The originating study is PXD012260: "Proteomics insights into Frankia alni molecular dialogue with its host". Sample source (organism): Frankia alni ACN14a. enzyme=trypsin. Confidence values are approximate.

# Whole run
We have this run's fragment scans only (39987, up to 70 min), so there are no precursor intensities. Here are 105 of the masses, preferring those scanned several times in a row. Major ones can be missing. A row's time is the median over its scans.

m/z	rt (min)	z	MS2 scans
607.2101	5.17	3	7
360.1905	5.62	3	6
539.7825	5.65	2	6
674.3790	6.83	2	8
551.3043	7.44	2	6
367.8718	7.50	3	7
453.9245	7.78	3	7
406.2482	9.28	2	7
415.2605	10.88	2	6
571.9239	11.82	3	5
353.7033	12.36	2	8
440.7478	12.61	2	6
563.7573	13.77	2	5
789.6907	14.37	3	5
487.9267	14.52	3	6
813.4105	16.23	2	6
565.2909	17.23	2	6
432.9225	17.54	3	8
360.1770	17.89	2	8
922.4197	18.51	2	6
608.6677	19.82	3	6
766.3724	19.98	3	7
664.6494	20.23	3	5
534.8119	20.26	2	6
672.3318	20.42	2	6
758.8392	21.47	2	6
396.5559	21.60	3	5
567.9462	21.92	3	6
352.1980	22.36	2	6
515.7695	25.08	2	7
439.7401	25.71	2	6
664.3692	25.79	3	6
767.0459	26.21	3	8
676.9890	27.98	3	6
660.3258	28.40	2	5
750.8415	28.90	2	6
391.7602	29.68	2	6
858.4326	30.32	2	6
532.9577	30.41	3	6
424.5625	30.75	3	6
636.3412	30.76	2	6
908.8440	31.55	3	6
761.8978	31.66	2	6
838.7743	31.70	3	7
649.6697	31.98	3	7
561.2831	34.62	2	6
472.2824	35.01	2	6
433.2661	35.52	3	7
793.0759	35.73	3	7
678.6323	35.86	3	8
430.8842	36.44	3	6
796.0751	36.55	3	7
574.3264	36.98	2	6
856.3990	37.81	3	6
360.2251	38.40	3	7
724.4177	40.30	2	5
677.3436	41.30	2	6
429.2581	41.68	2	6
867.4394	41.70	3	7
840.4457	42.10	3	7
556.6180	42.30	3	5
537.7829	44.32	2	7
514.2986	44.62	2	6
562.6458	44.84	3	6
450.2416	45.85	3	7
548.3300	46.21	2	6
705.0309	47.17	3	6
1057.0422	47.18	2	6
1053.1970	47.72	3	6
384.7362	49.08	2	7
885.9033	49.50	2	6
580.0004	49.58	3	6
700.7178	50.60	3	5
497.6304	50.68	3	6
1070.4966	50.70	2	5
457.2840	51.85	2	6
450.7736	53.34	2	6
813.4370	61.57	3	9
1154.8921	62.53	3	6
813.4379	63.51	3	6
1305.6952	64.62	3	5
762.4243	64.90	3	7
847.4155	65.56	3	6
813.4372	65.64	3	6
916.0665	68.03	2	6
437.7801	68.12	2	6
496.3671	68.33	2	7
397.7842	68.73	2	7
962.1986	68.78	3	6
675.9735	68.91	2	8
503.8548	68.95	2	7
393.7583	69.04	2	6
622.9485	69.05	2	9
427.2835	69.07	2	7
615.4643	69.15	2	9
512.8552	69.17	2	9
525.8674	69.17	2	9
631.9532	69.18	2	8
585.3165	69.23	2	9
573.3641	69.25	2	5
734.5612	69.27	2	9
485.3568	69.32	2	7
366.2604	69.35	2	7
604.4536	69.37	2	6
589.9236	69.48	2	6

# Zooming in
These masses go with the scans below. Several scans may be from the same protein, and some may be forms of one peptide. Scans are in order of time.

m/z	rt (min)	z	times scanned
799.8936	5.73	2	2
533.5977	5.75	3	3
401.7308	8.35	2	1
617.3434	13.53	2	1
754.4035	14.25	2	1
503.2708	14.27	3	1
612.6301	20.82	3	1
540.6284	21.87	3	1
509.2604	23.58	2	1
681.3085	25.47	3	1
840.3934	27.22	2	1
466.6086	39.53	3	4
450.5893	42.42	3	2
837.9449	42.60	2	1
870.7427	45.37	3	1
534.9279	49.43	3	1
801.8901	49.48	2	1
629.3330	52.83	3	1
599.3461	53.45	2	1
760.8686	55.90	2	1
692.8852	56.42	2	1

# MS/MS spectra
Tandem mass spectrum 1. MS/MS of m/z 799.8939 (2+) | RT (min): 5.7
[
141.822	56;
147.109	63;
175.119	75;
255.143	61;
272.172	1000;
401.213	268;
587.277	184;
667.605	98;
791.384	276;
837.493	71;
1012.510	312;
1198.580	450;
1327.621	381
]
What each peak is:
175.12 y1+ +R
272.17 y2+ +P
401.21 y3+ +E
587.28 y5+ +AD
1012.51 b10+
1198.58 b12+ +AD
1327.62 b13+ +E
255.14 y2-NH3+
791.38 precursor-NH3++
Best match: AVHGHRPAADADEPR (0.90)
Protein: Uncharacterized protein (FRAAL1241, Q0RRB8)

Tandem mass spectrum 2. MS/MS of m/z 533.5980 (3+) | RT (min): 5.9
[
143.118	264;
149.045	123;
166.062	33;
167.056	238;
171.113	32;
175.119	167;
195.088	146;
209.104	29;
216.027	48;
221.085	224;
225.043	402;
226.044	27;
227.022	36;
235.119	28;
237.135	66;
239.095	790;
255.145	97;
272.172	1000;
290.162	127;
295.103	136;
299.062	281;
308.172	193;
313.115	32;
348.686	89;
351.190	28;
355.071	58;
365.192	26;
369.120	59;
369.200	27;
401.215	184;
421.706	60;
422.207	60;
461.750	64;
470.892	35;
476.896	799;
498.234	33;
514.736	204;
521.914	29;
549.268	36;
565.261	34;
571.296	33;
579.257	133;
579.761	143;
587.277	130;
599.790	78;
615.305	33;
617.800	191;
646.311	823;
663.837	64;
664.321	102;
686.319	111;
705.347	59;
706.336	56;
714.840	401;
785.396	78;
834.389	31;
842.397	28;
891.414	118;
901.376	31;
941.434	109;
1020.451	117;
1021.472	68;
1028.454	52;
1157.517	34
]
The same neutral mass as scan 1, at another charge and at about the same time. Recurring here: scan 1's y1+, y2+, y3+ and y5+.
What each peak is:
175.12 y1+ +R
272.17 y2+ +P
401.22 y3+ +E
587.28 y5+ +AD
941.43 y9+
549.27 y10++ +R
617.80 y11++ +H
646.31 y12++ +G
714.84 y13++ +H
476.90 y13+++
171.11 b2+ +AV
308.17 b3+ +H
365.19 b4+ +G
599.79 b12++
255.15 y2-NH3+
498.23 y4-H2O+
290.16 b3-H2O+
369.20 b7-H2O++
143.12 a2+
195.09 internal HG
237.14 internal VH
351.19 internal GHR
Best match: AVHGHRPAADADEPR (0.99)
Protein: Uncharacterized protein (FRAAL1241, Q0RRB8)

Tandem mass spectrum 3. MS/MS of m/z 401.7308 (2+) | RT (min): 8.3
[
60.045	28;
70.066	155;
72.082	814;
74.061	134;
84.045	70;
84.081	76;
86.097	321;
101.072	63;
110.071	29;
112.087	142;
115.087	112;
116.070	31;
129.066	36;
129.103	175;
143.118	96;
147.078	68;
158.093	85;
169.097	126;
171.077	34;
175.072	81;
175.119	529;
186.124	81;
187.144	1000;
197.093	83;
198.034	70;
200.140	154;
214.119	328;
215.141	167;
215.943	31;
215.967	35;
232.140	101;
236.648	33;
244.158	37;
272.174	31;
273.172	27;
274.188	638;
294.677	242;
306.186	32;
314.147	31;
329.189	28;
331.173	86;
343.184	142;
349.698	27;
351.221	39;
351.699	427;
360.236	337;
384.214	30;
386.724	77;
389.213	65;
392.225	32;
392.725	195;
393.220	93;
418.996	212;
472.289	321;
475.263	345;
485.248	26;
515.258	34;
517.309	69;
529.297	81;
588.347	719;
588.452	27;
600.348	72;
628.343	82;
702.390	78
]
What each peak is:
175.12 y1+ +R
472.29 y4+ +PSL
236.65 y4++
175.07 b2+ +SS
331.17 b3+ +R
515.26 b5+ +PS
628.34 b6+ +L
158.09 y1-NH3+
306.19 y5-NH3++
349.70 y6-NH3++
314.15 b3-NH3+
60.05 a1+
147.08 a2+
600.35 a6+
392.73 precursor-H2O++
393.22 precursor-NH3++
70.07 imm(P)
86.10 imm(L/I)
112.09 imm(R-NH3)
Best match: SSRPSLR (0.55); or VNLDKGR via the M+1 peak (0.15)
Another sequence also explains some of the peaks.
Protein: WD-repeat protein (FRAAL0698, Q0RST7), if the peptide is right
Probable co-eluting peptide: TIAKDVR [z=2] - b2+ 215.14, y2+ 274.19, y3+ 389.21, y4+ 517.31, b5+ 529.30, y5+ 588.35

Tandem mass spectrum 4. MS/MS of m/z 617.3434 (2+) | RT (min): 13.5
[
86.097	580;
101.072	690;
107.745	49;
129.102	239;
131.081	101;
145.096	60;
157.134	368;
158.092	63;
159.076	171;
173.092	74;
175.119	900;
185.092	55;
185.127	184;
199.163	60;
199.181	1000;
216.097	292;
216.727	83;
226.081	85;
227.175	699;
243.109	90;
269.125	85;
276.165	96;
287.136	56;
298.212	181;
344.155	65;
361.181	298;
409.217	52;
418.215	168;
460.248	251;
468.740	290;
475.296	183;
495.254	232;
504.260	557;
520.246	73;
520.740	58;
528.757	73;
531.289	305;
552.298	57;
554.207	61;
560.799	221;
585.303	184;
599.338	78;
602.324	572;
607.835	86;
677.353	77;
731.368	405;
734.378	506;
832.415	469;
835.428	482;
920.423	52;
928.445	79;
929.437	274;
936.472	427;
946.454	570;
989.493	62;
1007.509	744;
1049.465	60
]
What each peak is:
175.12 y1+ +R
475.30 y4+ +KTA
677.35 y6+ +SD
734.38 y7+ +G
835.43 y8+ +T
418.22 y8++
936.47 y9+ +T
468.74 y9++
1007.51 y10+ +A
504.26 y10++
560.80 y11++ +L
227.18 b2+ +LL
298.21 b3+ +A
158.09 y1-NH3+
989.49 y10-H2O+
495.25 y10-H2O++
199.18 a2+
131.08 internal TG-CO
145.10 internal AT-CO
157.13 internal LA-CO
159.08 internal TG
173.09 internal AT
185.13 internal LA
86.10 imm(L/I)
Best match: LLATTGSDKTAR (0.99)
Protein: WD-repeat protein (FRAAL0698, Q0RST7)

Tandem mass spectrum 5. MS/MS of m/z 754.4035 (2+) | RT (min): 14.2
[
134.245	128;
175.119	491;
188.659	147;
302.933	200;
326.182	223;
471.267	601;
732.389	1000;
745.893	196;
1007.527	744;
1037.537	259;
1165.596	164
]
What each peak is:
175.12 y1+ +R
471.27 y4+ +QPA
1007.53 y9+
1037.54 b10+
1165.60 b11+ +Q
326.18 y3-NH3+
745.89 precursor-NH3++
Best match: TTAARPNPVEQPAR (0.90)
Protein: WD-repeat protein (FRAAL0698, Q0RST7)

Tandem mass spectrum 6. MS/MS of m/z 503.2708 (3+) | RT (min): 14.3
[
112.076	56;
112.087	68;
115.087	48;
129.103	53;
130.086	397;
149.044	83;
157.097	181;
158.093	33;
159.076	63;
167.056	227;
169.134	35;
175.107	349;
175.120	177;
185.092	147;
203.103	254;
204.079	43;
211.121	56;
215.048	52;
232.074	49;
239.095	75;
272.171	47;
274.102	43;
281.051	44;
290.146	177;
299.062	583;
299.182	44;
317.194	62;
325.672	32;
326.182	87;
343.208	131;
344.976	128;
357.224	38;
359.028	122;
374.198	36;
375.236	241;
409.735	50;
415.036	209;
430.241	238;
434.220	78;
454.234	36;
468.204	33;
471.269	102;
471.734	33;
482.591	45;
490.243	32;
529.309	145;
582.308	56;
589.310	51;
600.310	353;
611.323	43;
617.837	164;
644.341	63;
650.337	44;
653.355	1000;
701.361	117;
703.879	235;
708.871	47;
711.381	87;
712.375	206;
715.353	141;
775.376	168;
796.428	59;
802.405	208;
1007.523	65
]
Same neutral mass as scan 5, at another charge and at about the same time. Shared peaks include that scan's y1+, y4+ and y9+.
What each peak is:
175.12 y1+ +R
343.21 y3+ +PA
471.27 y4+ +Q
600.31 y5+ +E
796.43 y7+ +PV
1007.52 y9+ +PN
617.84 y11++ +AR
653.36 y12++ +A
703.88 y13++ +T
203.10 b2+ +TT
712.38 b7+
158.09 y1-NH3+
326.18 y3-NH3+
644.34 y12-H2O++
185.09 b2-H2O+
175.11 a2+
299.18 internal AAR
112.09 imm(R-NH3)
Best match: TTAARPNPVEQPAR (0.99)
Protein: WD-repeat protein (FRAAL0698, Q0RST7)

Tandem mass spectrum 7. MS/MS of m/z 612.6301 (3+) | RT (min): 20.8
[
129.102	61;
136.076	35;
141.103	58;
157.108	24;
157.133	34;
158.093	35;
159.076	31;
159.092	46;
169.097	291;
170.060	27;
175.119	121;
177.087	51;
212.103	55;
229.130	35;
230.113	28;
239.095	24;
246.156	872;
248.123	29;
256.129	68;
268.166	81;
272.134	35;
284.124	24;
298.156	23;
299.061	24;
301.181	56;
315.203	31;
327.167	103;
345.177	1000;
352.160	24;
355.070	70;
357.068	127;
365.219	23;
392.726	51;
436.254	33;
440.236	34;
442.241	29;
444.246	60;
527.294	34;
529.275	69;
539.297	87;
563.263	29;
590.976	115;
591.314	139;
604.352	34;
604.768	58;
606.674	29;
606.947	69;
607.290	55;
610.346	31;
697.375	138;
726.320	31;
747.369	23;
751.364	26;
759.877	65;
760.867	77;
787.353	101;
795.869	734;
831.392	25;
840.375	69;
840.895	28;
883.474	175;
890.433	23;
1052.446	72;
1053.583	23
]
What each peak is:
175.12 y1+ +R
246.16 y2+ +A
529.28 y5+ +PAD
392.73 y7++ +RV
272.13 b2+ +RD
563.26 b4+ +QY
726.32 b5+ +Y
840.38 b6+ +N
1052.45 b8+ +PD
604.77 b9++ +R
795.87 b13++
831.39 b14++ +A
157.11 y1-H2O+
158.09 y1-NH3+
229.13 y2-NH3+
787.35 b13-NH3++
606.95 precursor-NH3+++
268.17 internal VPA
284.12 internal PAD
136.08 imm(Y)
Best match: RDQYYNPDRVPADAR (0.99)
Protein: Uncharacterized protein (FRAAL1241, Q0RRB8)
Probable co-eluting peptide: ATGLSVSAVHQR [z=2] - b3+ 230.11, y3+ 440.24, y5+ 610.35, y6+ 697.38, y8+ 883.47, y10+ 1053.58

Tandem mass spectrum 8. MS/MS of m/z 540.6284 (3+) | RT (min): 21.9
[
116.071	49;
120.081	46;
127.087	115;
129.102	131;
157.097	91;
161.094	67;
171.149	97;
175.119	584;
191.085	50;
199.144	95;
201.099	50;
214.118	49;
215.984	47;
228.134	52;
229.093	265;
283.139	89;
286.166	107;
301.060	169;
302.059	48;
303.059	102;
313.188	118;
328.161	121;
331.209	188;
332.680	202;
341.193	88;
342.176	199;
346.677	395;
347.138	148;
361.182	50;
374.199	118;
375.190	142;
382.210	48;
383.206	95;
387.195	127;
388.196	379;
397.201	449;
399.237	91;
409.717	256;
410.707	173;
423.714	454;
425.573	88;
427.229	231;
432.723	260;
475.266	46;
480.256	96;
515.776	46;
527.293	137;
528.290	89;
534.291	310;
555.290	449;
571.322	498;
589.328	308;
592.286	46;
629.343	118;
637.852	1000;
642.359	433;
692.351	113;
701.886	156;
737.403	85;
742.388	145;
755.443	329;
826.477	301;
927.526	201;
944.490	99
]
What each peak is:
175.12 y1+ +R
361.18 y3+ +AD
571.32 y5+ +PL
286.17 y5++
642.36 y6+ +A
755.44 y7+ +I
826.48 y8+ +A
927.53 y9+ +T
387.20 b3+ +RTE
555.29 b5+ +PA
692.35 b6+ +H
346.68 b6++
397.20 b7++ +T
432.72 b8++ +A
388.20 b7-H2O++
423.71 b8-H2O++
480.26 b9-H2O++
515.78 b10-H2O++
527.29 a5+
534.29 precursor-H2O+++
Best match: RTEPAHTAIAPLADR via the M+1 peak (0.99)
Protein: Thioesterase involved in non-ribosomal peptide biosynthesis (FRAAL3859, Q0RJ13)

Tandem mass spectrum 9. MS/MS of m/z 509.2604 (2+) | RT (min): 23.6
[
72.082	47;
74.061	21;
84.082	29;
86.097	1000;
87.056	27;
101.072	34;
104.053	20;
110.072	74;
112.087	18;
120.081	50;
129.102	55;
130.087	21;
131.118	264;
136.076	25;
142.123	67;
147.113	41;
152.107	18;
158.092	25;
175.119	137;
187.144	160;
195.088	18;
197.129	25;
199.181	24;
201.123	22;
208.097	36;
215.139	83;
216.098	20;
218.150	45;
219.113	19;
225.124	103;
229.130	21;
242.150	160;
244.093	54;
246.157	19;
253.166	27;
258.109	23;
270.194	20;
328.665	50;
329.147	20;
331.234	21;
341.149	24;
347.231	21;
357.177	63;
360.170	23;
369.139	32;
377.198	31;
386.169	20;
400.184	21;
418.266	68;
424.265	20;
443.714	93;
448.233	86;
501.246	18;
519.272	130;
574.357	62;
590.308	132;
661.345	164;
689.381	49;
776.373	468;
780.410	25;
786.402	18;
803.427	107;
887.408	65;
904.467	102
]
What each peak is:
175.12 y1+ +R
246.16 y2+ +A
377.20 y3+ +M
448.23 y4+ +A
519.27 y5+ +A
590.31 y6+ +A
661.35 y7+ +A
776.37 y8+ +D
242.15 b2+ +LQ
357.18 b3+ +D
158.09 y1-NH3+
229.13 y2-NH3+
360.17 y3-NH3+
887.41 y9-NH3+
443.71 y9-H2O++
225.12 b2-NH3+
216.10 internal QD-CO
244.09 internal QD
258.11 internal DAA
329.15 internal DAAA
386.17 internal QDAA
86.10 imm(L/I)
101.07 imm(Q)
104.05 imm(M)
112.09 imm(R-NH3)
Best match: LQDAAAAMAR (0.99)
Protein: Uncharacterized protein (FRAAL1241, Q0RRB8)

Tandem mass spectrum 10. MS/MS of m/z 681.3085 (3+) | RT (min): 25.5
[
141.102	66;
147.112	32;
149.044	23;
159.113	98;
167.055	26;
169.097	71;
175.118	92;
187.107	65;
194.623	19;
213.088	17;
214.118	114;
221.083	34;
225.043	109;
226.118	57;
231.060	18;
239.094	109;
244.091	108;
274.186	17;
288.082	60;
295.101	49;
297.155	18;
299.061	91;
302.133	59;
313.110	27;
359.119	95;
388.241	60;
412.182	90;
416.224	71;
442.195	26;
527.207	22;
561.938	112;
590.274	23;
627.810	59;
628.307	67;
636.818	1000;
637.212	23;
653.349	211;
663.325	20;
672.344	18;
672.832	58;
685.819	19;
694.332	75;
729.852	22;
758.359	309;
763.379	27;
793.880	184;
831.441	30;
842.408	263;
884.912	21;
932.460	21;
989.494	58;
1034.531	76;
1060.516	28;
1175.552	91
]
What each peak is:
175.12 y1+ +R
388.24 y3+ +RG
194.62 y3++
831.44 y8+
416.22 y8++
636.82 y13++
694.33 y14++ +D
729.85 y15++ +A
758.36 y16++ +G
793.88 y17++ +A
842.41 y18++ +P
244.09 b3+ +AGD
359.12 b4+ +D
527.21 b6+ +PA
627.81 y13-H2O++
628.31 y13-NH3++
685.82 y14-NH3++
141.10 internal PA-CO
169.10 internal PA
213.09 internal DP
226.12 internal PAG
231.06 internal DD
288.08 internal GDD
297.16 internal PAGA
412.18 internal PAGAD
442.20 internal PAGTD
Best match: AGDDPAGADPAGTDLAGSDRGR (0.90)
Protein: Uncharacterized protein (FRAAL1241, Q0RRB8)
Probable co-eluting peptide: SVDAGSQIEQEAK [z=2] - y1+ 147.11, b2+ 187.11, b3+ 302.13, y8+ 932.46, y9+ 989.49, y11+ 1175.55

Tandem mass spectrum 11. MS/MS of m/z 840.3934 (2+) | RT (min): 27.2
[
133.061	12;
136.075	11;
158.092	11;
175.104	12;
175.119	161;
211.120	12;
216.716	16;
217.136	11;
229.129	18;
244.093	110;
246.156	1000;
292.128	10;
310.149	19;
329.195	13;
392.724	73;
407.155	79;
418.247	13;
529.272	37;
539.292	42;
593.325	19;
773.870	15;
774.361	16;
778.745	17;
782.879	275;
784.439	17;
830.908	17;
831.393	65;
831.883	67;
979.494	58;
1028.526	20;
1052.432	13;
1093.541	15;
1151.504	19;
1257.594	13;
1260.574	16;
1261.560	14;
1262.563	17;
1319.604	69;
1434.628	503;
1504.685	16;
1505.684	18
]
Relative to scan 7, this peptide measures about 156.10 Da lighter. The peaks in common include that scan's y1+, y2+, y5+ and y7++.
What each peak is:
175.12 y1+ +R
246.16 y2+ +A
529.27 y5+ +PAD
784.44 y7+ +RV
392.72 y7++
782.88 y13++
244.09 b2+ +DQ
407.16 b3+ +Y
1052.43 b8+
1151.50 b9+ +V
1319.60 b11+ +PA
1434.63 b12+ +D
158.09 y1-NH3+
229.13 y2-NH3+
979.49 y9-NH3+
1093.54 y10-NH3+
773.87 y13-H2O++
774.36 y13-NH3++
831.39 precursor-H2O++
831.88 precursor-NH3++
292.13 internal QY
136.08 imm(Y)
Best match: DQYYNPDRVPADAR (0.99)
Protein: Uncharacterized protein (FRAAL1241, Q0RRB8)

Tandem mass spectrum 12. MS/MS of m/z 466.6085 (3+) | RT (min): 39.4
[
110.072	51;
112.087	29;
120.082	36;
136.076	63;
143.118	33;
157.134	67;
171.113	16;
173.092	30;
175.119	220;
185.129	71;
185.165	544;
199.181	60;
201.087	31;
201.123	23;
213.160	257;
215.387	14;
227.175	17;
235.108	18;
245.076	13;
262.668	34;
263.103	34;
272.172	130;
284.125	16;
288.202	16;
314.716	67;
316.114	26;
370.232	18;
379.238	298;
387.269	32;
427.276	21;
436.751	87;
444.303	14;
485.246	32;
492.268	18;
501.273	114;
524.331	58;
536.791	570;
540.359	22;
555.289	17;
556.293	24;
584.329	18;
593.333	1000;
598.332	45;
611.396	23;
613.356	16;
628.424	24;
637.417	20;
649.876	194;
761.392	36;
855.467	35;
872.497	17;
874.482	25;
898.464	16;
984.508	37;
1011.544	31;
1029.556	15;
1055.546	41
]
What each peak is:
175.12 y1+ +R
288.20 y2+ +L
387.27 y3+ +V
524.33 y4+ +H
262.67 y4++
637.42 y5+ +L
485.25 b4+
598.33 b5+ +L
761.39 b6+ +Y
874.48 b7+ +L
1011.54 b8+ +H
110.07 imm(H)
112.09 imm(R-NH3)
136.08 imm(Y)
Best match: NRVDLYLHVLR (0.90)
Protein: Uncharacterized protein (FRAAL1241, Q0RRB8)

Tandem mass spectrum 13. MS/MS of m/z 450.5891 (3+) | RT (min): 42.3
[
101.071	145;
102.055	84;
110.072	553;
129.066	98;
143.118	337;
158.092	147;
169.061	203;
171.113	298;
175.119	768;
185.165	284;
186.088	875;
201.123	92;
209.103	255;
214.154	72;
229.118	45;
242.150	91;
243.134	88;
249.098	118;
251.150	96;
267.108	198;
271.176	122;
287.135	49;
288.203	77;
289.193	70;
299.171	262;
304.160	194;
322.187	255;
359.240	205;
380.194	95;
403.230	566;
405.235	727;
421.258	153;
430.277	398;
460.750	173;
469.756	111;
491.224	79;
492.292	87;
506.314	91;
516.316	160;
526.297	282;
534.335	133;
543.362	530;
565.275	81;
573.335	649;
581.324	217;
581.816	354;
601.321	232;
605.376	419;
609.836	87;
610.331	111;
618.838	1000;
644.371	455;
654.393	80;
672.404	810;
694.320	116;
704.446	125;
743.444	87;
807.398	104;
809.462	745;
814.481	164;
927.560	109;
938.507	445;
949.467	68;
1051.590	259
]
What each peak is:
175.12 y1+ +R
288.20 y2+ +L
359.24 y3+ +A
430.28 y4+ +A
543.36 y5+ +L
672.40 y6+ +E
809.46 y7+ +H
405.24 y7++
938.51 y8+ +E
469.76 y8++
1051.59 y9+ +L
526.30 y9++
618.84 y11++ +GQ
171.11 b2+ +IG
299.17 b3+ +Q
807.40 b7+
460.75 b8++ +L
158.09 y1-NH3+
654.39 y6-H2O+
581.32 y10-H2O++
581.82 y10-NH3++
609.84 y11-H2O++
610.33 y11-NH3++
143.12 a2+
271.18 a3+
186.09 internal GQ
214.15 internal QL-CO
242.15 internal QL
243.13 internal LE
249.10 internal EH-H2O
267.11 internal EH
380.19 internal LEH
101.07 imm(Q)
102.06 imm(E)
110.07 imm(H)
Best match: IGQLEHELAALR (0.99)
Protein: Uncharacterized protein (FRAAL1241, Q0RRB8)
Probable co-eluting peptide: VIAHLAVAGLVER [z=3] - y2+ 304.16, y3+ 403.23, b4+ 421.26, y4+ 516.32, y5+ 573.34, b6+ 605.38, y6+ 644.37, b7+ 704.45, y7+ 743.44, y8+ 814.48, y9+ 927.56

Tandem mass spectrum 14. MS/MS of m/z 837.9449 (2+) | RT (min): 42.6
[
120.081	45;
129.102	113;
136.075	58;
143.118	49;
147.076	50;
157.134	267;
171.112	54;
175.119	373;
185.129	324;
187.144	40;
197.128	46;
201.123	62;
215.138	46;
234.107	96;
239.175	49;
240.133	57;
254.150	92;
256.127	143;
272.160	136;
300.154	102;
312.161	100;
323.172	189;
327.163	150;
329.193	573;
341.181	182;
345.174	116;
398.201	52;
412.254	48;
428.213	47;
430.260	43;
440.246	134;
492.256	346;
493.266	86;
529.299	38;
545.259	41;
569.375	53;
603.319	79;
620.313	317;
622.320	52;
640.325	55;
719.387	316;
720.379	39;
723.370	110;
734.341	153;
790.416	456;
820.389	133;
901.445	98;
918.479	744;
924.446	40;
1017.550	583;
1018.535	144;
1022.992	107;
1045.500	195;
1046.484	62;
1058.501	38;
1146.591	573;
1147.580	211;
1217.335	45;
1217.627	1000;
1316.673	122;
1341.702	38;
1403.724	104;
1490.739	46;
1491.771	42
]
What each peak is:
175.12 y1+ +R
329.19 y3+ +PG
492.26 y4+ +Y
620.31 y5+ +Q
719.39 y6+ +V
790.42 y7+ +A
918.48 y8+ +Q
1017.55 y9+ +V
1146.59 y10+ +E
1217.63 y11+ +A
1403.72 y13+ +SV
185.13 b2+ +AL
272.16 b3+ +S
529.30 b6+ +SVA
901.45 y8-NH3+
254.15 b3-H2O+
341.18 b4-H2O+
440.25 b5-H2O+
640.33 b7-H2O+
157.13 a2+
143.12 internal VA-CO
171.11 internal VA
201.12 internal LS
300.15 internal VAE
345.17 internal SSVA
428.21 internal AEVQ
136.08 imm(Y)
Best match: ALSSVAEVQAVQYPGR (0.99)
Protein: Thioesterase involved in non-ribosomal peptide biosynthesis (FRAAL3859, Q0RJ13)

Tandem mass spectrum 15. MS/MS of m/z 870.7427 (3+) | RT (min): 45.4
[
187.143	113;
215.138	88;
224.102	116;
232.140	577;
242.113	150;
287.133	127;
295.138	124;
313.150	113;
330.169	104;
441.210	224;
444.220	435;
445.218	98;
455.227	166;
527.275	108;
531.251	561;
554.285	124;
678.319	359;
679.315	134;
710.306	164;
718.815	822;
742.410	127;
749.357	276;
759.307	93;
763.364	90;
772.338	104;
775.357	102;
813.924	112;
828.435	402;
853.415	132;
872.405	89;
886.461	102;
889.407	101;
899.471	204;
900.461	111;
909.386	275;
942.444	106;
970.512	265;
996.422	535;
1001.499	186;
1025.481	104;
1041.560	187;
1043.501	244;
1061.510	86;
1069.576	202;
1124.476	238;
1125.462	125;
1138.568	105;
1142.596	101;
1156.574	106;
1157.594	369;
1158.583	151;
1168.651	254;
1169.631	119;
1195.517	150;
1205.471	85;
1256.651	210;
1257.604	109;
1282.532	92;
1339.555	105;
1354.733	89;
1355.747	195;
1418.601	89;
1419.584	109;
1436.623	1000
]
What each peak is:
232.14 y2+ +GR
444.22 y4+ +PD
531.25 y5+ +S
678.32 y6+ +F
749.36 y7+ +A
909.39 y8+ +C[+57.0215]
996.42 y9+ +S
1124.48 y10+ +Q
1195.52 y11+ +A
1436.62 y14+ +PGS
718.82 y14++
775.36 y15++ +L
215.14 b2+ +LT
330.17 b3+ +D
1061.51 b12+
1418.60 y14-H2O+
1419.58 y14-NH3+
710.31 y14-NH3++
942.44 b11-H2O+
1043.50 b12-H2O+
1156.57 b13-H2O+
187.14 a2+
224.10 internal PGS-H2O
242.11 internal PGS
313.15 internal PGSA
441.21 internal PGSAQ
Best match: LTDAGSGSTVATLPGSAQSC[+57.0215]AFSPDGR (0.99)
Protein: WD-repeat protein (FRAAL0698, Q0RST7)
Probable co-eluting peptide: SGAAVSVVVAAPGYPAAPR [z=2] - b4+ 287.13, y8+ 828.44, y9+ 899.47, y10+ 970.51, y11+ 1069.58, y12+ 1168.65

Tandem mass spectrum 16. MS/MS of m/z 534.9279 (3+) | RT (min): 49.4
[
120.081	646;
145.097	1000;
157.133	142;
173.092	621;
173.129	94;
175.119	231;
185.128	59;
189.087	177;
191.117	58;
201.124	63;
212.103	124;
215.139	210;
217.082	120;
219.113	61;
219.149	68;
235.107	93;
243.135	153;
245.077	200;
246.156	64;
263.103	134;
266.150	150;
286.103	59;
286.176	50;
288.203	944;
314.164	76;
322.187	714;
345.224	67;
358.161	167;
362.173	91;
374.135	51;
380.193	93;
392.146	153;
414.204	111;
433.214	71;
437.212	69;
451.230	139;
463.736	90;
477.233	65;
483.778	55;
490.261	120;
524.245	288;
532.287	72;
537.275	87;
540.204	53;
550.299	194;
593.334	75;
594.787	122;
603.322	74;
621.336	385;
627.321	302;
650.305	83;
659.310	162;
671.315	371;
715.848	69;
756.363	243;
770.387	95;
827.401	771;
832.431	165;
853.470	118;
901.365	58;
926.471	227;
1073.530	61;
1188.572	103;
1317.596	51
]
What each peak is:
175.12 y1+ +R
288.20 y2+ +L
490.26 y4+ +SD
627.32 y5+ +H
314.16 y5++
756.36 y6+ +E
827.40 y7+ +A
414.20 y7++
926.47 y8+ +V
463.74 y8++
1073.53 y9+ +F
537.28 y9++
1188.57 y10+ +D
594.79 y10++
1317.60 y11+ +E
659.31 y11++
715.85 y12++ +I
173.09 b2+ +TA
286.18 b3+ +I
650.31 y11-H2O++
145.10 a2+
157.13 internal AI-CO
185.13 internal AI
217.08 internal ED-CO
235.11 internal DF-CO
245.08 internal ED
263.10 internal DF
358.16 internal IED
362.17 internal DFV
374.14 internal EDF-H2O
392.15 internal EDF
120.08 imm(F)
Best match: TAIEDFVAEHSDLR (0.99)
Protein: Uncharacterized protein (FRAAL1241, Q0RRB8)
Probable co-eluting peptide: ELHAVAPNVFSDFR [z=3] - b2+ 243.14, y2+ 322.19, b3+ 380.19, y3+ 437.21, b4+ 451.23, y4+ 524.25, b5+ 550.30, b6+ 621.34, y5+ 671.32, y6+ 770.39, b8+ 832.43

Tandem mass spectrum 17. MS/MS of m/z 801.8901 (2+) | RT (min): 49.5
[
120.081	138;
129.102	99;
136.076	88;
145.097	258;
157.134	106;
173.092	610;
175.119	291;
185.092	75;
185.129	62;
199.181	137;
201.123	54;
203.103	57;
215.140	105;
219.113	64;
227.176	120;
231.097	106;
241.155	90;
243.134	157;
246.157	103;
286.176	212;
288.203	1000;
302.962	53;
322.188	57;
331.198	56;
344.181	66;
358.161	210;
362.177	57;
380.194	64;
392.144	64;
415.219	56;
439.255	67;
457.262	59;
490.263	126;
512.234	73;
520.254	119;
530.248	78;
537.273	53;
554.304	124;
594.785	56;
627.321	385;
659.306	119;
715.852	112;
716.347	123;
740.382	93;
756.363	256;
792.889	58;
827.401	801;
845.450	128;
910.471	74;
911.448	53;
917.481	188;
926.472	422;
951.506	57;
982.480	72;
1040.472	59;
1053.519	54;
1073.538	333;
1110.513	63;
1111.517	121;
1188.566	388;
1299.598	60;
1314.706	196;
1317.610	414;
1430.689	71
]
The same neutral mass as scan 16, at another charge and at about the same time. Shared peaks include that scan's y8+, y9+, y9++, y10+, y10++, y11+, y11++ and y12++.
What each peak is:
175.12 y1+ +R
288.20 y2+ +L
490.26 y4+ +SD
627.32 y5+ +H
756.36 y6+ +E
827.40 y7+ +A
926.47 y8+ +V
1073.54 y9+ +F
537.27 y9++
1188.57 y10+ +D
594.79 y10++
1317.61 y11+ +E
659.31 y11++
1430.69 y12+ +I
715.85 y12++
173.09 b2+ +TA
286.18 b3+ +I
415.22 b4+ +E
530.25 b5+ +D
1299.60 y11-H2O+
512.23 b5-H2O+
145.10 a2+
792.89 precursor-H2O++
157.13 internal AI-CO
185.13 internal AI
215.14 internal IE-CO
243.13 internal IE
358.16 internal IED
392.14 internal EDF
120.08 imm(F)
Best match: TAIEDFVAEHSDLR (0.99)
Protein: Uncharacterized protein (FRAAL1241, Q0RRB8)

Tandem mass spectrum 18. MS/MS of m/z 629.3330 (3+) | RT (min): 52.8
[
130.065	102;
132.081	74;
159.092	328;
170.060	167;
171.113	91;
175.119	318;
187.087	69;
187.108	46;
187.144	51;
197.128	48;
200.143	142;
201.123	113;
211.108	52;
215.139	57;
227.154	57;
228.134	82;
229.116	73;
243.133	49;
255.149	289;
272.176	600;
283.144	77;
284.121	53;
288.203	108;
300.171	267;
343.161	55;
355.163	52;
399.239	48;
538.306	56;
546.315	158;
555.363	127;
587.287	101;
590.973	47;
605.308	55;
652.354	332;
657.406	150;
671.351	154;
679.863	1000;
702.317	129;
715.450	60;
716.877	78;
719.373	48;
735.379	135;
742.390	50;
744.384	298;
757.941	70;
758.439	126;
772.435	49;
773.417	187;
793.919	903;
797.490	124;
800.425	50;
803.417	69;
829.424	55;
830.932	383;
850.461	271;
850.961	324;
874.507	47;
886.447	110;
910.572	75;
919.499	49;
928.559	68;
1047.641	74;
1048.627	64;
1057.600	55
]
What each peak is:
175.12 y1+ +R
657.41 y7+
772.44 y8+ +D
919.50 y9+ +F
538.31 y10++ +R
679.86 y13++ +PGE
744.38 y14++ +E
793.92 y15++ +V
850.46 y16++ +L
300.17 b2+ +WL
399.24 b3+ +V
1057.60 y10-H2O+
671.35 y13-NH3++
735.38 y14-H2O++
272.18 a2+
171.11 internal AV
228.13 internal GAV
702.32 internal PGERFD
159.09 imm(W)
850.96 y16++ isotope
Best match: WLVEPGERFDAGAVLAR (0.99)
Protein: WD-repeat protein (FRAAL0698, Q0RST7)

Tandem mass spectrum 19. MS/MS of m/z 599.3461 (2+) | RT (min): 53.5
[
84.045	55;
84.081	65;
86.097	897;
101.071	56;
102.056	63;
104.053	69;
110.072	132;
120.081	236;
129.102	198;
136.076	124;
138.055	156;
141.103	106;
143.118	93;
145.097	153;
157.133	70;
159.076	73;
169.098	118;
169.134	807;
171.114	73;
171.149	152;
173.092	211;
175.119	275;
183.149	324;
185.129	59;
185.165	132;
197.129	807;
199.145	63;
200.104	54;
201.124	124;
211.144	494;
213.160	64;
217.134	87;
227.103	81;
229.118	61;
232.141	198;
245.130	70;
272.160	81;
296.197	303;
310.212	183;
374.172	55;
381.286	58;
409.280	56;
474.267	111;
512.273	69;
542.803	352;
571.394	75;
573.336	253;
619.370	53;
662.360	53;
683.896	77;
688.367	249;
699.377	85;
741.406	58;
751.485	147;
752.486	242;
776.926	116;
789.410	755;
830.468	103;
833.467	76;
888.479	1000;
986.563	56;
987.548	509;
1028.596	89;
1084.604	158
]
What each peak is:
175.12 y1+ +R
232.14 y2+ +G
474.27 y4+ +LE
573.34 y5+ +V
688.37 y6+ +D
789.41 y7+ +T
888.48 y8+ +V
987.55 y9+ +V
1084.60 y10+ +P
542.80 y10++
211.14 b2+ +IP
310.21 b3+ +V
409.28 b4+ +V
183.15 a2+
381.29 a4+
169.13 internal PV-CO
171.15 internal VV-CO
185.17 internal VL-CO
197.13 internal PV
199.15 internal VV
201.12 internal VT
213.16 internal VL
296.20 internal PVV
512.27 internal PVVTD
84.05 imm(E-H2O)
86.10 imm(L/I)
102.06 imm(E)
Best match: IPVVTDVLEGR (0.99)
Protein: WD-repeat protein (FRAAL0698, Q0RST7)

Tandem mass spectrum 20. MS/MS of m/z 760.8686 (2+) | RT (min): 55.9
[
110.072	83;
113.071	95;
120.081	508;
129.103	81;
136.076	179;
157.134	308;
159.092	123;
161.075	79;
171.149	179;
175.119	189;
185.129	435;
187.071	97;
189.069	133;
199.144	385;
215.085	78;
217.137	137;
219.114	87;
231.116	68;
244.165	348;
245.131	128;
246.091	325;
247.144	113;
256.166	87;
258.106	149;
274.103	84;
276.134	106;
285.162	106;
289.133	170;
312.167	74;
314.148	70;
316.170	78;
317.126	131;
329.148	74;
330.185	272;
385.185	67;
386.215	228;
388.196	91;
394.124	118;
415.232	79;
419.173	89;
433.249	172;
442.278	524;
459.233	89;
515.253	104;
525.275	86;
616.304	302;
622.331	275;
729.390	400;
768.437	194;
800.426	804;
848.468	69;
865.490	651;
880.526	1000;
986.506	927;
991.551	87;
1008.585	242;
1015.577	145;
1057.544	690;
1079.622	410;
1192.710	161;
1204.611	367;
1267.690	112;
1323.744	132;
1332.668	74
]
What each peak is:
175.12 y1+ +R
386.22 y4+ +GGP
515.25 y5+ +E
616.30 y6+ +T
729.39 y7+ +L
800.43 y8+ +A
986.51 y9+ +W
1057.54 y10+ +A
1204.61 y11+ +F
1332.67 y13+ +GA
189.07 b2+ +GM
246.09 b3+ +G
317.13 b4+ +A
312.17 y3-NH3+
161.08 a2+
289.13 a4+
276.13 internal GAF
120.08 imm(F)
159.09 imm(W)
Best match: GMGAFAWALTEGGPR (0.99)
Protein: Uncharacterized protein (FRAAL1241, Q0RRB8)
Probable co-eluting peptide: VVMLAQPLLDGPIR [z=2] - b2+ 199.14, b3+ 330.19, y4+ 442.28, y8+ 880.53, y9+ 1008.59, y10+ 1079.62, y11+ 1192.71, y12+ 1323.74

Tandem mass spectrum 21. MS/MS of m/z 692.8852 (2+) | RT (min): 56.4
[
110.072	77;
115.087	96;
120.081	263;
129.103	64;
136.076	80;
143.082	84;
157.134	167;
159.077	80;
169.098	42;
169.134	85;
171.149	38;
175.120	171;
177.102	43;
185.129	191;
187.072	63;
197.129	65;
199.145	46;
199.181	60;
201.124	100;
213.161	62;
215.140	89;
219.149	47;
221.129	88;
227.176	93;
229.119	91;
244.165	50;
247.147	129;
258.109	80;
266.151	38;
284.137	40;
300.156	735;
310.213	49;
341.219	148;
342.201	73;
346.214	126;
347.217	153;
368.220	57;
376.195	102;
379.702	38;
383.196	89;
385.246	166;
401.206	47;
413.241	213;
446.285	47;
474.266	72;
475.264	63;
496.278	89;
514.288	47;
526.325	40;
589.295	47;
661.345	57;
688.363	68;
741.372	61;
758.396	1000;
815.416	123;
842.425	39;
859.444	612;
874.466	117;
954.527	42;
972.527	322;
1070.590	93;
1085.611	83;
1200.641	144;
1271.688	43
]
What each peak is:
175.12 y1+ +R
376.20 y3+ +SN
475.26 y4+ +V
661.35 y5+ +W
758.40 y6+ +P
379.70 y6++
859.44 y7+ +T
972.53 y8+ +L
1085.61 y9+ +L
1200.64 y10+ +D
1271.69 y11+ +A
185.13 b2+ +IA
300.16 b3+ +D
413.24 b4+ +L
526.33 b5+ +L
741.37 y6-NH3+
842.43 y7-NH3+
954.53 y8-H2O+
157.13 a2+
385.25 a4+
159.08 internal AD-CO
187.07 internal AD
197.13 internal LT-H2O
199.18 internal LL-CO
201.12 internal DL-CO
215.14 internal LT
227.18 internal LL
229.12 internal DL
342.20 internal DLL
Best match: IADLLTPWVSNR (0.99)
Protein: Uncharacterized protein (FRAAL1241, Q0RRB8)
Probable co-eluting peptide: YDTTLGTLAAPVSVVDEGIR [z=3] - y4+ 474.27, y5+ 589.30, y6+ 688.36, y8+ 874.47, y10+ 1070.59

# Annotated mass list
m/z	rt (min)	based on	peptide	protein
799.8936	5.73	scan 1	AVHGHRPAADADEPR	Uncharacterized protein (Q0RRB8)
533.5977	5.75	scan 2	AVHGHRPAADADEPR	Uncharacterized protein (Q0RRB8)
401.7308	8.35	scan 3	SSRPSLR (uncertain)	WD-repeat protein (Q0RST7), if the peptide is right
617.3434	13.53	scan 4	LLATTGSDKTAR	WD-repeat protein (Q0RST7)
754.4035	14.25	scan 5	TTAARPNPVEQPAR	WD-repeat protein (Q0RST7)
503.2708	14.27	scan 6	TTAARPNPVEQPAR	WD-repeat protein (Q0RST7)
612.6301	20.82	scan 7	RDQYYNPDRVPADAR	Uncharacterized protein (Q0RRB8)
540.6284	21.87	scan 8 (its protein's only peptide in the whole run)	RTEPAHTAIAPLADR via the M+1 peak	Thioesterase involved in non-ribosomal peptide biosynthesis (Q0RJ13) (rests on one peptide)
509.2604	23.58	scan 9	LQDAAAAMAR	Uncharacterized protein (Q0RRB8)
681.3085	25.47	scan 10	AGDDPAGADPAGTDLAGSDRGR	Uncharacterized protein (Q0RRB8)
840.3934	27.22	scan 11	DQYYNPDRVPADAR	Uncharacterized protein (Q0RRB8)
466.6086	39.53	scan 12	NRVDLYLHVLR	Uncharacterized protein (Q0RRB8)
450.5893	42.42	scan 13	IGQLEHELAALR	Uncharacterized protein (Q0RRB8)
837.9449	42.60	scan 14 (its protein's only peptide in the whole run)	ALSSVAEVQAVQYPGR	Thioesterase involved in non-ribosomal peptide biosynthesis (Q0RJ13) (rests on one peptide)
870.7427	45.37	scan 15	LTDAGSGSTVATLPGSAQSC[+57.0215]AFSPDGR	WD-repeat protein (Q0RST7)
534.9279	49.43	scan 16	TAIEDFVAEHSDLR	Uncharacterized protein (Q0RRB8)
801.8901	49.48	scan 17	TAIEDFVAEHSDLR	Uncharacterized protein (Q0RRB8)
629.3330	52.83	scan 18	WLVEPGERFDAGAVLAR	WD-repeat protein (Q0RST7)
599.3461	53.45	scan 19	IPVVTDVLEGR	WD-repeat protein (Q0RST7)
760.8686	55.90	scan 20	GMGAFAWALTEGGPR	Uncharacterized protein (Q0RRB8)
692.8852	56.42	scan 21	IADLLTPWVSNR	Uncharacterized protein (Q0RRB8)

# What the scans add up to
- Scans 1, 2, 7, 9, 10, 11, 12, 13, 16, 17, 20 and 21: 10 peptides of Uncharacterized protein (FRAAL1241, Q0RRB8). These scans cover residues 26-47, 209-223, 246-260, 265-278, 302-313, 321-341, 368-379 and 389-403 of its 468 residues.
- Scans 4, 5, 6, 15, 18 and 19: 5 peptides of WD-repeat protein (FRAAL0698, Q0RST7). These scans cover residues 291-301, 339-352, 365-381, 517-528 and 653-679 of its 741 residues. Scan 3 may belong here too.
- Scans 8 and 14: 2 peptides of Thioesterase involved in non-ribosomal peptide biosynthesis (FRAAL3859, Q0RJ13). These scans cover residues 44-59 and 63-77 of its 258 residues.